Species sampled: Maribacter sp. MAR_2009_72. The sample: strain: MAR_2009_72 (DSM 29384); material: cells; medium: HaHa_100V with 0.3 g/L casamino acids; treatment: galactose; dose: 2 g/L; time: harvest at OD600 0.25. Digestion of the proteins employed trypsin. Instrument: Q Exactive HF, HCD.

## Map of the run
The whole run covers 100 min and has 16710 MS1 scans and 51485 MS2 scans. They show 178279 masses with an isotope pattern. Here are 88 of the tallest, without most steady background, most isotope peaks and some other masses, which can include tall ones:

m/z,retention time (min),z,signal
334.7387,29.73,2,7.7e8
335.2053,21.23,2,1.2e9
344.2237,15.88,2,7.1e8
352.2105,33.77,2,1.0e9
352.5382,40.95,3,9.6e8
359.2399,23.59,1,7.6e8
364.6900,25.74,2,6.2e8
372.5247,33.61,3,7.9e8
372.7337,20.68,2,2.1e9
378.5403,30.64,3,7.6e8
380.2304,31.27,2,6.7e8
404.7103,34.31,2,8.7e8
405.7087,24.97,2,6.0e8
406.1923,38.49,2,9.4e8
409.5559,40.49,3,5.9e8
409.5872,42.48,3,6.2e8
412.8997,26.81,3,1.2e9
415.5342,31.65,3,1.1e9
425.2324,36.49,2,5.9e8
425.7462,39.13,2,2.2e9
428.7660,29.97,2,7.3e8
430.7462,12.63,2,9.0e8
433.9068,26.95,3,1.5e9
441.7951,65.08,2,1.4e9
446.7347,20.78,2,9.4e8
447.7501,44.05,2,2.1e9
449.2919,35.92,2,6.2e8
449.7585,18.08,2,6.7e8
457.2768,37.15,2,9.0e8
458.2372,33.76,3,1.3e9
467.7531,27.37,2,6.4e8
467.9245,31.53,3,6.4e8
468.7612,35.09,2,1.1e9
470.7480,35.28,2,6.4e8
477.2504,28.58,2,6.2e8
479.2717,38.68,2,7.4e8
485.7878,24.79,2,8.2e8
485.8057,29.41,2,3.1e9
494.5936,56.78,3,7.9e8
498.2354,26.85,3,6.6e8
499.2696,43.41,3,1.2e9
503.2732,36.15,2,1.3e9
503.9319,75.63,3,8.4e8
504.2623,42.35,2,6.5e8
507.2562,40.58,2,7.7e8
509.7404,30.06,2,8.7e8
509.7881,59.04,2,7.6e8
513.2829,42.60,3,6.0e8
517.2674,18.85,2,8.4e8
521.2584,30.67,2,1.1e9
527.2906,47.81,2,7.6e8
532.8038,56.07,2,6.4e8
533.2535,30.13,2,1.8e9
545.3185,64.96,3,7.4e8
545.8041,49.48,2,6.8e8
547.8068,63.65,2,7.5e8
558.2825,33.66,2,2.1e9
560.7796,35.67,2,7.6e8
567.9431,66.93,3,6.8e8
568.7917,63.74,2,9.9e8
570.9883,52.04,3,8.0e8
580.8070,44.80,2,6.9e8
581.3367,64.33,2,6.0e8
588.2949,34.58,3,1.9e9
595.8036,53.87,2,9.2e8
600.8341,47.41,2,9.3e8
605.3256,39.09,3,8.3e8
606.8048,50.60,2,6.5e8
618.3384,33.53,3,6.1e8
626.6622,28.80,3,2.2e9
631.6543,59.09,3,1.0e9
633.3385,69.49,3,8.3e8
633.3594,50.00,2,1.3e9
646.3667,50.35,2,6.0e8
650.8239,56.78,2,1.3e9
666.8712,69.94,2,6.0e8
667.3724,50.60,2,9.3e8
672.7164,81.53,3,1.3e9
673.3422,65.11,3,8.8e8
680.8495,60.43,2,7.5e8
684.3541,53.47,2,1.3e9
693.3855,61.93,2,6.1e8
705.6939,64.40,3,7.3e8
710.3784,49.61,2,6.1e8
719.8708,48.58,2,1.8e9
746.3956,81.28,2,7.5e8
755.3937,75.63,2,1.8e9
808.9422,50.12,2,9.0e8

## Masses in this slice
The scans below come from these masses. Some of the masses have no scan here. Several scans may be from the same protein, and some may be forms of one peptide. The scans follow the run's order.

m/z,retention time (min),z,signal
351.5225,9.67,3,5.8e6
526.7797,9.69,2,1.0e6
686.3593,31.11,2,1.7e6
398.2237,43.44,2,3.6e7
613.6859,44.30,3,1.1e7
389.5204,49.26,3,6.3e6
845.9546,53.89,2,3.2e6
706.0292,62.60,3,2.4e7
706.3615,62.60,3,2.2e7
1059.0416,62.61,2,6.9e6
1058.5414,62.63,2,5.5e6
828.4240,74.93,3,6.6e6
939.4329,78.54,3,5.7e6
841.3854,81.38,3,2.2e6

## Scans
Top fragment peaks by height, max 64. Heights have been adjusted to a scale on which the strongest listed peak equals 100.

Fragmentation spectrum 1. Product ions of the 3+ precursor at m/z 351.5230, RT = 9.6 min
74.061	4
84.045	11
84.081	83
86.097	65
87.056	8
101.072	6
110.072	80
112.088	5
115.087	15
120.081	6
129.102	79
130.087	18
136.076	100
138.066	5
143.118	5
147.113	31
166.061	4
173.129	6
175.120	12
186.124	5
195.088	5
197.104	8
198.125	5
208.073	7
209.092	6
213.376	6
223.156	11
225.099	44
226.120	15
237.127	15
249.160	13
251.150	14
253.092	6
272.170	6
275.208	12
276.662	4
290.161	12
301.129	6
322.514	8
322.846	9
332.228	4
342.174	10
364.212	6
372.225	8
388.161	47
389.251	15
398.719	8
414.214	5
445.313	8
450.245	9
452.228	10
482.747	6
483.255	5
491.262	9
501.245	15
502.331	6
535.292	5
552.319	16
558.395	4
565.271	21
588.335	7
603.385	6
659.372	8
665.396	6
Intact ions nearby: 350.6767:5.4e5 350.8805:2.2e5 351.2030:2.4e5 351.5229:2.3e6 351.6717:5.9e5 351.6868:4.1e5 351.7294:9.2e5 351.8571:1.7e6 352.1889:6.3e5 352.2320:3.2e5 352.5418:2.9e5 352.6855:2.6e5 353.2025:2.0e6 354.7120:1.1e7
Rank 1: SHYLYNKK
Confidence: firm, 99%
Ions assigned: 136.076 -> imm Y; 84.081 -> imm K-NH3; 110.072 -> imm H; 129.102 -> y(1)-H2O; 86.097 -> imm L/I; 388.161 -> b(3); 225.099 -> b(2); 147.113 -> y(1); 130.087 -> y(1)-NH3; 552.319 -> y(4); 501.245 -> b(4); 389.251 -> y(3); 275.208 -> y(2); 322.846 -> y(7) 3+ 13C; 87.056 -> imm N; 322.514 -> y(7) 3+; 372.225 -> y(3)-NH3; 197.104 -> a(2); 665.396 -> y(5); 301.129 -> internal HY; 414.214 -> internal HYL; 535.292 -> y(4)-NH3; 276.662 -> y(4) 2+; 74.061 -> y(1) 2+

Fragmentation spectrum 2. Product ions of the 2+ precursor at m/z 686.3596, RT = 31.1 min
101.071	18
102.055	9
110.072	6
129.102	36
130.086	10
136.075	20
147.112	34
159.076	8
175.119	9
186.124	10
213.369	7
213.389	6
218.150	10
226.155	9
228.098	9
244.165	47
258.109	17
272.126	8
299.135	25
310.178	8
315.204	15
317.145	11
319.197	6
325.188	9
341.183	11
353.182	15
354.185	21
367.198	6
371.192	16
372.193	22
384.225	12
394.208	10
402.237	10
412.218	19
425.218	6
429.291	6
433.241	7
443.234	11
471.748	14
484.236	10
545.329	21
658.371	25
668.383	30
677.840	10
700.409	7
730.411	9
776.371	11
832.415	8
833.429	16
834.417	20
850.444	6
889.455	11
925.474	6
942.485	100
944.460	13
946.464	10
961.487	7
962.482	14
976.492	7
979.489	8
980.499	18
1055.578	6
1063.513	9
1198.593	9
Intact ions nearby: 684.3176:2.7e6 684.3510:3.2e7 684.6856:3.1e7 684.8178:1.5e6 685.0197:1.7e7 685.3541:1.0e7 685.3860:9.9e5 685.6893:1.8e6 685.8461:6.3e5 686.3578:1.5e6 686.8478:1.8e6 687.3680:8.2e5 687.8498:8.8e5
Rank 1: ASGTLPDGQPITSK
Confidence: good, 90%
Ions assigned: 942.485 -> y(9); 129.102 -> y(1)-H2O; 147.112 -> y(1); 299.135 -> b(4)-H2O; 545.329 -> y(5); 412.218 -> b(5)-H2O; 101.071 -> imm Q; 471.748 -> y(9) 2+; 317.145 -> b(4); 677.840 -> prec-NH3 2+; 130.086 -> y(1)-NH3; 730.411 -> y(7); 159.076 -> b(2); 1055.578 -> y(10)

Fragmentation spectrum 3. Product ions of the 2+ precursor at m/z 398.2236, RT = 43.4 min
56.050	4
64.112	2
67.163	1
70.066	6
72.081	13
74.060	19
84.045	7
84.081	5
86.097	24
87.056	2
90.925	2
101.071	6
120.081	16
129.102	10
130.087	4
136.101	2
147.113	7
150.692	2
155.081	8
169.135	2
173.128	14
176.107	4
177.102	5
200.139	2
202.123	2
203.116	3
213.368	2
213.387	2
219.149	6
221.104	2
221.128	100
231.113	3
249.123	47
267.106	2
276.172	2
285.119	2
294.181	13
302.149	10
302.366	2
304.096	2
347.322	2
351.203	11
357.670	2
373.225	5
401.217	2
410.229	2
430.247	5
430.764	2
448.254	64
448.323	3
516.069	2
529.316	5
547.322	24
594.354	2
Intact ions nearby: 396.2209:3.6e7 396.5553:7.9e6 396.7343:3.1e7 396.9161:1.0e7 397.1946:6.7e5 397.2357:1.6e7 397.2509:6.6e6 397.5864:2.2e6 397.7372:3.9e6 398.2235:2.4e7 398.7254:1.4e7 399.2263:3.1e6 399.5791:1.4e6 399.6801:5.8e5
Rank 1: TFVPGFK
Confidence: firm, 99%
Protein: Nucleoside-diphosphate-sugar epimerase (SAMN05192545_0934, A0ABY0U7A5, Maribacter dokdonensis)
Ions assigned: 221.128 -> a(2); 448.254 -> y(4); 249.123 -> b(2); 547.322 -> y(5); 74.060 -> a(1); 120.081 -> imm F; 72.081 -> imm V; 294.181 -> y(2); 351.203 -> y(3); 129.102 -> y(1)-H2O; 302.149 -> internal PGF; 155.081 -> internal PG; 147.113 -> y(1); 70.066 -> imm P; 84.081 -> imm K-NH3; 430.247 -> y(4)-H2O; 130.087 -> y(1)-NH3; 231.113 -> b(2)-H2O; 401.217 -> internal FVPG; 276.172 -> y(2)-H2O

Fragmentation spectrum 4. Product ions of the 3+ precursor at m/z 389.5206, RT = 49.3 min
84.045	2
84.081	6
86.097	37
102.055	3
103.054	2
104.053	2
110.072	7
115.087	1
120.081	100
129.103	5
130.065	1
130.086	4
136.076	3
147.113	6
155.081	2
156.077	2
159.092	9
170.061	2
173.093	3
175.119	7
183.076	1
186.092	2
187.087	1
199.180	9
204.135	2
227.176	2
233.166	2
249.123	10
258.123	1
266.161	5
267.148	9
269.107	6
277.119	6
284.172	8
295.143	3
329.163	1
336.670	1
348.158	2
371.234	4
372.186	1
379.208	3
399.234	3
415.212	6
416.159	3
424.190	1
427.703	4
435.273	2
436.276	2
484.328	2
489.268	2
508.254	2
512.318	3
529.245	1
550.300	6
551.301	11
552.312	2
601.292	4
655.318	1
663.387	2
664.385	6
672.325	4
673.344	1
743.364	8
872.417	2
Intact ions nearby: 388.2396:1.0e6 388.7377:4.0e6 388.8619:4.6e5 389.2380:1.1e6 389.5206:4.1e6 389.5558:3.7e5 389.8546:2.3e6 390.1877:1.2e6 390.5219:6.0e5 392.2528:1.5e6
Rank 1: FFEAAWMHK
Confidence: firm, 99%
Ions assigned: 120.081 -> imm F; 249.123 -> internal FE-CO; 159.092 -> imm W; 267.148 -> a(2); 284.172 -> y(2); 743.364 -> y(6); 110.072 -> imm H; 147.113 -> y(1); 84.081 -> imm K-NH3; 277.119 -> internal FE; 415.212 -> y(3); 269.107 -> internal MH; 129.103 -> y(1)-H2O; 266.161 -> y(2)-H2O; 601.292 -> y(4); 672.325 -> y(5); 130.086 -> y(1)-NH3; 427.703 -> y(7)-H2O 2+; 102.055 -> imm E; 295.143 -> b(2); 84.045 -> imm E-H2O; 348.158 -> internal FEA; 872.417 -> y(7); 104.053 -> imm M; 424.190 -> b(3); 372.186 -> y(6) 2+; 336.670 -> y(5) 2+; 329.163 -> internal AAW; 258.123 -> internal AW
Probably co-isolated: RELIFEGFR/3 at m/z 389.55, with 175.119 -> y(1); 379.208 -> y(3); 399.234 -> b(3); 508.254 -> y(4); 512.318 -> b(4); 655.318 -> y(5)

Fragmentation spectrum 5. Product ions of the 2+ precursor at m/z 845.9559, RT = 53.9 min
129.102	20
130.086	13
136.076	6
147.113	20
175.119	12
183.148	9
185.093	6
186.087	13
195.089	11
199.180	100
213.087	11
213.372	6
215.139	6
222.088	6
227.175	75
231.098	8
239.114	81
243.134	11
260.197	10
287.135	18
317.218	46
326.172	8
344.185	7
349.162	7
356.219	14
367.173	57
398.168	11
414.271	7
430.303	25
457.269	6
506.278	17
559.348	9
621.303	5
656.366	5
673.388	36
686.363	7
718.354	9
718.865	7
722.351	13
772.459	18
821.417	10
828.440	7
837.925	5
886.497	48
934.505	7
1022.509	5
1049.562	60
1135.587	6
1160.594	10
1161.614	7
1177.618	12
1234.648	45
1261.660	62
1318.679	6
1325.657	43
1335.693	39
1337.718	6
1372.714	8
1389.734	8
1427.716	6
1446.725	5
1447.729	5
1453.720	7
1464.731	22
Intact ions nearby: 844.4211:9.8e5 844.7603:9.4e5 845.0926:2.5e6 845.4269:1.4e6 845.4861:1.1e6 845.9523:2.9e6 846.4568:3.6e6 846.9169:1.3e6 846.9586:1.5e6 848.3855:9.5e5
Rank 1: LLETGQYNVNEIGLK
Confidence: firm, 99%
Ions assigned: 199.180 -> a(2); 227.175 -> b(2); 1049.562 -> y(9); 886.497 -> y(8); 317.218 -> y(3); 1234.648 -> y(11); 1335.693 -> y(12); 673.388 -> y(6); 430.303 -> y(4); 1464.731 -> y(13); 147.113 -> y(1); 129.102 -> y(1)-H2O; 772.459 -> y(7); 287.135 -> internal TGQ; 356.219 -> b(3); 186.087 -> internal GQ; 130.086 -> y(1)-NH3; 1177.618 -> y(10); 213.087 -> internal ET-H2O; 243.134 -> internal LE; 260.197 -> y(2); 1160.594 -> y(10)-NH3; 559.348 -> y(5); 231.098 -> internal ET; 457.269 -> b(4); 136.076 -> imm Y; 1318.679 -> y(12)-NH3; 215.139 -> internal LE-CO; 1447.729 -> y(13)-H2O 13C; 1446.725 -> y(13)-H2O; 656.366 -> y(6)-NH3

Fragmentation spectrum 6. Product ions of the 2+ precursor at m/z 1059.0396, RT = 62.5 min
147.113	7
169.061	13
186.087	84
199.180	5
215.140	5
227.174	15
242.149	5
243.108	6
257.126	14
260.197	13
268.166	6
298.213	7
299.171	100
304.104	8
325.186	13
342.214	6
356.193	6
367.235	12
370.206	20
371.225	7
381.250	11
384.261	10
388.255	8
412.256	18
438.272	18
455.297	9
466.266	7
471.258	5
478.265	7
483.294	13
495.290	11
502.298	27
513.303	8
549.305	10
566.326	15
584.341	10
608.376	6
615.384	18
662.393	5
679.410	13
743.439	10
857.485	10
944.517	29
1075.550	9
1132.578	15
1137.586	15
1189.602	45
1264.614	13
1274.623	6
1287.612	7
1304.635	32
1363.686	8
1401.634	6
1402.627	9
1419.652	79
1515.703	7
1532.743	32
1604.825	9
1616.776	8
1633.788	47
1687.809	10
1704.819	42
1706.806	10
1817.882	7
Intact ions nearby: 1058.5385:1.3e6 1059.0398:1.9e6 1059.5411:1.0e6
Rank 1: GQLLATIDDGGMSNQLNQLK picked at isotope +1
Confidence: firm, 99%
Ions assigned: 299.171 -> b(3); 186.087 -> b(2); 1419.652 -> y(13); 1633.788 -> y(15); 1189.602 -> y(11); 1704.819 -> y(16); 1532.743 -> y(14); 1304.635 -> y(12); 944.517 -> y(8); 502.298 -> y(4); 412.256 -> b(4); 615.384 -> y(5); 1132.578 -> y(10); 566.326 -> b(6)-H2O; 227.174 -> internal LL; 260.197 -> y(2); 169.061 -> b(2)-NH3; 483.294 -> b(5); 679.410 -> b(7)-H2O; 743.439 -> y(6); 1687.809 -> y(16)-NH3; 584.341 -> b(6); 384.261 -> a(4); 857.485 -> y(7); 1075.550 -> y(9); 455.297 -> a(5); 1402.627 -> y(13)-NH3; 388.255 -> y(3); 466.266 -> b(5)-NH3; 371.225 -> y(3)-NH3; 147.113 -> y(1); 1287.612 -> y(12)-NH3; 1515.703 -> y(14)-NH3; 298.213 -> internal LLA; 356.193 -> internal NQL; 1401.634 -> y(13)-H2O; 243.108 -> internal NQ; 215.140 -> internal TI; 242.149 -> internal QL; 199.180 -> internal LL-CO

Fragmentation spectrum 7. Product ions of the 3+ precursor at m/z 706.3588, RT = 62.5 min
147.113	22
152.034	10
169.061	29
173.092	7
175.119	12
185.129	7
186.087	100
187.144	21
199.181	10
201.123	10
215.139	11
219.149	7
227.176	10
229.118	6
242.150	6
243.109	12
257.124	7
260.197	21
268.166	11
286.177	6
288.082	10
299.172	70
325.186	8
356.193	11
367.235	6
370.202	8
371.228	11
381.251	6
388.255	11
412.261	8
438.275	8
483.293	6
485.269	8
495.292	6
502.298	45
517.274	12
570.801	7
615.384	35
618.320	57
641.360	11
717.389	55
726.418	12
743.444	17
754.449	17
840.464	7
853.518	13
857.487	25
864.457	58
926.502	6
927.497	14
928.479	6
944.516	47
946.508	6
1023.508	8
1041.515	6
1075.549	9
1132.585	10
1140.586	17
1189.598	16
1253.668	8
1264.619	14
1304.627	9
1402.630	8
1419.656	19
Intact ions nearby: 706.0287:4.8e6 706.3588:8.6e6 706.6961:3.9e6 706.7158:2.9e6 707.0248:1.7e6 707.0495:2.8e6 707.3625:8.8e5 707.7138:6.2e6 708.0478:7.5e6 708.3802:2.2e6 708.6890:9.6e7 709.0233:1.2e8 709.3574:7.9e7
Rank 1: GQLLATIDDGGMSNQLNQLK picked at isotope +1
Confidence: firm, 99%
Ions assigned: 186.087 -> b(2); 299.172 -> b(3); 944.516 -> y(8); 502.298 -> y(4); 615.384 -> y(5); 169.061 -> b(2)-NH3; 857.487 -> y(7); 147.113 -> y(1); 260.197 -> y(2); 187.144 -> internal TI-CO; 1419.656 -> y(13); 743.444 -> y(6); 1189.598 -> y(11); 726.418 -> y(6)-NH3; 243.109 -> internal NQ; 268.166 -> internal LAT-H2O; 388.255 -> y(3); 356.193 -> internal NQL; 215.139 -> internal TI; 371.228 -> y(3)-NH3; 199.181 -> internal LL-CO; 227.176 -> internal LL; 288.082 -> internal DDG; 1132.585 -> y(10); 201.123 -> internal ID-CO; 1075.549 -> y(9); 1304.627 -> y(12); 485.269 -> y(4)-NH3; 412.261 -> b(4); 1023.508 -> b(11)-H2O; 1402.630 -> y(13)-NH3; 185.129 -> internal LA; 840.464 -> y(7)-NH3; 173.092 -> internal AT; 926.502 -> y(8)-H2O; 286.177 -> internal LAT; 229.118 -> internal ID; 242.150 -> internal QL; 1041.515 -> b(11); 483.293 -> b(5)

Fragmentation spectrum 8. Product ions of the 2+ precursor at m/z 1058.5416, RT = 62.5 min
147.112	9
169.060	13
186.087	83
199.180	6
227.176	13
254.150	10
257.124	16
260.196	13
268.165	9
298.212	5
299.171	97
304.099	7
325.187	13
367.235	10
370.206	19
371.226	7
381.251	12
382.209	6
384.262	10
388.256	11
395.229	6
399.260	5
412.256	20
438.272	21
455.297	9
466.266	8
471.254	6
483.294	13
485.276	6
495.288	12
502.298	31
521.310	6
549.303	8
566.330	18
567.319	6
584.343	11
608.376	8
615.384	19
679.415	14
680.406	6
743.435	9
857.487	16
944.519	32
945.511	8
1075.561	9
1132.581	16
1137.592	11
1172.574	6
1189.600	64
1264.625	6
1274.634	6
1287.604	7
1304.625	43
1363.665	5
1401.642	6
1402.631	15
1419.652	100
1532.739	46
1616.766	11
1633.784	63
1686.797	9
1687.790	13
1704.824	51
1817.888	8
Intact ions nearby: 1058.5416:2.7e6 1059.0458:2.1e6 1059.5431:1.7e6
Rank 1: GQLLATIDDGGMSNQLNQLK
Confidence: firm, 99%
Ions assigned: 1419.652 -> y(13); 299.171 -> b(3); 186.087 -> b(2); 1189.600 -> y(11); 1633.784 -> y(15); 1704.824 -> y(16); 1532.739 -> y(14); 1304.625 -> y(12); 944.519 -> y(8); 502.298 -> y(4); 412.256 -> b(4); 615.384 -> y(5); 566.330 -> b(6)-H2O; 1132.581 -> y(10); 857.487 -> y(7); 1402.631 -> y(13)-NH3; 679.415 -> b(7)-H2O; 260.196 -> y(2); 169.060 -> b(2)-NH3; 483.294 -> b(5); 227.176 -> internal LL; 1687.790 -> y(16)-NH3; 1616.766 -> y(15)-NH3; 584.343 -> b(6); 388.256 -> y(3); 384.262 -> a(4); 1075.561 -> y(9); 1686.797 -> y(16)-H2O; 743.435 -> y(6); 455.297 -> a(5); 147.112 -> y(1); 466.266 -> b(5)-NH3; 1287.604 -> y(12)-NH3; 371.226 -> y(3)-NH3; 1172.574 -> b(12); 199.180 -> internal LL-CO; 395.229 -> b(4)-NH3; 485.276 -> y(4)-NH3; 1401.642 -> y(13)-H2O; 567.319 -> b(6)-NH3; 680.406 -> b(7)-NH3; 399.260 -> internal LLAT; 298.212 -> internal LLA

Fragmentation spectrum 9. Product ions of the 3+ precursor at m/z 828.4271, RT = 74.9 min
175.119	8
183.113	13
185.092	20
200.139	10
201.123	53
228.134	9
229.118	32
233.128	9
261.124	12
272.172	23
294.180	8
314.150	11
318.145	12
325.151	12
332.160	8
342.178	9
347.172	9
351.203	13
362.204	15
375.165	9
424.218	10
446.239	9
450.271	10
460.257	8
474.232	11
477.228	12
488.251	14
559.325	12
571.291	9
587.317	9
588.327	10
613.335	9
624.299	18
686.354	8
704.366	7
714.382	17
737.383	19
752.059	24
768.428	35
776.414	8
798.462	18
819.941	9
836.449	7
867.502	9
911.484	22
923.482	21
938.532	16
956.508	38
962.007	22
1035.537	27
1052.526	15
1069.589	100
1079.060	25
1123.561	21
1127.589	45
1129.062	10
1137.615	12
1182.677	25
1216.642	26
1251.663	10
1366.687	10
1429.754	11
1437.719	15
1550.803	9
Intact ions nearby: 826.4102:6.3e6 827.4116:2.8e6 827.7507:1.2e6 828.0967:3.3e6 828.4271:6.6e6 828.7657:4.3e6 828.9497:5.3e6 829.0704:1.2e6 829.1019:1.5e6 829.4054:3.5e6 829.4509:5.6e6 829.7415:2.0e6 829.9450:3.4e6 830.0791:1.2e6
Rank 1: VEPSFTGTLLADKAESVLFDNTK picked at isotope +1
Confidence: firm, 99%
Protein: Nucleoside-diphosphate-sugar epimerase (SAMN05192545_0934, A0ABY0U7A5, Maribacter dokdonensis)
Ions assigned: 201.123 -> a(2); 1127.589 -> y(21) 2+; 229.118 -> b(2); 1035.537 -> y(19) 2+; 1079.060 -> y(20) 2+; 752.059 -> y(21) 3+; 911.484 -> y(17) 2+; 962.007 -> y(18) 2+; 1123.561 -> y(10); 923.482 -> y(8); 737.383 -> y(6); 624.299 -> y(5); 362.204 -> y(3); 1052.526 -> y(9); 1437.719 -> y(13); 477.228 -> y(4); 314.150 -> internal PSF-H2O; 1366.687 -> y(12); 1251.663 -> y(11); 1550.803 -> y(14); 332.160 -> internal PSF; 836.449 -> y(7)

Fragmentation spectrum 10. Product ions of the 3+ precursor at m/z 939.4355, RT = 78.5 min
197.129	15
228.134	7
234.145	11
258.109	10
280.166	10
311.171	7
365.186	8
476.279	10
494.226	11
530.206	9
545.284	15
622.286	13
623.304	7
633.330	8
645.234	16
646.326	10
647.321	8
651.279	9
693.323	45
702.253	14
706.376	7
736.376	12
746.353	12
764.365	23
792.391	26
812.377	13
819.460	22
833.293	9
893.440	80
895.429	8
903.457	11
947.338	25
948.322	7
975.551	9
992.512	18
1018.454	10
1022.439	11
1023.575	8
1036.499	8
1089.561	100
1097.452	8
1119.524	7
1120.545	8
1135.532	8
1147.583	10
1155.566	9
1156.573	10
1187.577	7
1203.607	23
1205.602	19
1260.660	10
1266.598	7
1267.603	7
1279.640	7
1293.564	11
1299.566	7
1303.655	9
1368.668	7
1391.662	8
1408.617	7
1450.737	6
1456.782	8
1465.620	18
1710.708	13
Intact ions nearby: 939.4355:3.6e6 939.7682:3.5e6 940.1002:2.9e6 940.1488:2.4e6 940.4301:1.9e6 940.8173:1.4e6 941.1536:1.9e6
Rank 1: TPAGDQEITEQEFYDN(deam)GVLMVAMVR picked at isotope +2
Confidence: fair, 80%
Ions assigned: 819.460 -> y(7); 1205.602 -> y(11); 812.377 -> b(8); 975.551 -> y(9); 1368.668 -> y(12); 706.376 -> y(6); 1299.566 -> b(12)

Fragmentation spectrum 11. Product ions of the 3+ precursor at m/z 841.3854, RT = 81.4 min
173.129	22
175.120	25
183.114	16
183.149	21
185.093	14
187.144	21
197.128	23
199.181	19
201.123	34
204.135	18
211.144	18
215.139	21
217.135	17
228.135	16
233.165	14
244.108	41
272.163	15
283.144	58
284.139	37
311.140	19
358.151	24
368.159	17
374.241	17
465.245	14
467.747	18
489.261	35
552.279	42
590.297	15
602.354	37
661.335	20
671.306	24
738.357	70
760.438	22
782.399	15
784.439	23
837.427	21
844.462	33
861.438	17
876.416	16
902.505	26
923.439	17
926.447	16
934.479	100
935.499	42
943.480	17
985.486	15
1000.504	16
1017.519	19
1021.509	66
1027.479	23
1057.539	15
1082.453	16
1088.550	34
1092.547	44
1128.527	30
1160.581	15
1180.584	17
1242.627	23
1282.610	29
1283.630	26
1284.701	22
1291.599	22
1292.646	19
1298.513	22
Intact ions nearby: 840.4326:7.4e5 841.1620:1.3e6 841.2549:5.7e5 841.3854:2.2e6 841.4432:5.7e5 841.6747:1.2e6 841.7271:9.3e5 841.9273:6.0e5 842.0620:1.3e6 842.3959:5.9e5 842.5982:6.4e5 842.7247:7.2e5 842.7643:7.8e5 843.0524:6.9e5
Rank 1: FYGYMSEGFFSLASPVWSNFGK picked at isotope +1
Confidence: firm, 99%
Ions assigned: 934.479 -> y(8); 738.357 -> y(6); 1021.509 -> y(9); 283.144 -> a(2); 1092.547 -> y(10); 552.279 -> y(5); 1298.513 -> b(11)-H2O; 837.427 -> y(7); 311.140 -> b(2); 204.135 -> y(2); 467.747 -> y(8) 2+; 368.159 -> b(3); 272.163 -> internal SLA; 465.245 -> y(4)

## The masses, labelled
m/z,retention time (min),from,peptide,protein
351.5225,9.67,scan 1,SHYLYNKK,-
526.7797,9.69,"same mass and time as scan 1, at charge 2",SHYLYNKK,-
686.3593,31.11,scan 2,ASGTLPDGQPITSK,-
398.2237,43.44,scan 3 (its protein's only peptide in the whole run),TFVPGFK,Nucleoside-diphosphate-sugar epimerase (A0ABY0U7A5) (rests on one peptide)
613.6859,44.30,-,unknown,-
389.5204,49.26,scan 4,FFEAAWMHK,-
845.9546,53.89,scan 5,LLETGQYNVNEIGLK,-
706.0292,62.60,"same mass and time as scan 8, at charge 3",GQLLATIDDGGMSNQLNQLK,-
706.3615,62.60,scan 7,GQLLATIDDGGMSNQLNQLK picked at isotope +1,-
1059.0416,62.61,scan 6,GQLLATIDDGGMSNQLNQLK picked at isotope +1,-
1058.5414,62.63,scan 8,GQLLATIDDGGMSNQLNQLK,-
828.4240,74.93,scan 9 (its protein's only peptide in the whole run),VEPSFTGTLLADKAESVLFDNTK picked at isotope +1,Nucleoside-diphosphate-sugar epimerase (A0ABY0U7A5) (rests on one peptide)
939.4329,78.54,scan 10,TPAGDQEITEQEFYDN(deam)GVLMVAMVR picked at isotope +2 (uncertain),-
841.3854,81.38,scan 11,FYGYMSEGFFSLASPVWSNFGK picked at isotope +1,-

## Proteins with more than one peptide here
- Scans 3 and 9: 2 peptides of Nucleoside-diphosphate-sugar epimerase (SAMN05192545_0934, A0ABY0U7A5, Maribacter dokdonensis). These scans cover residues 253-275 and 278-284 of its 327 residues.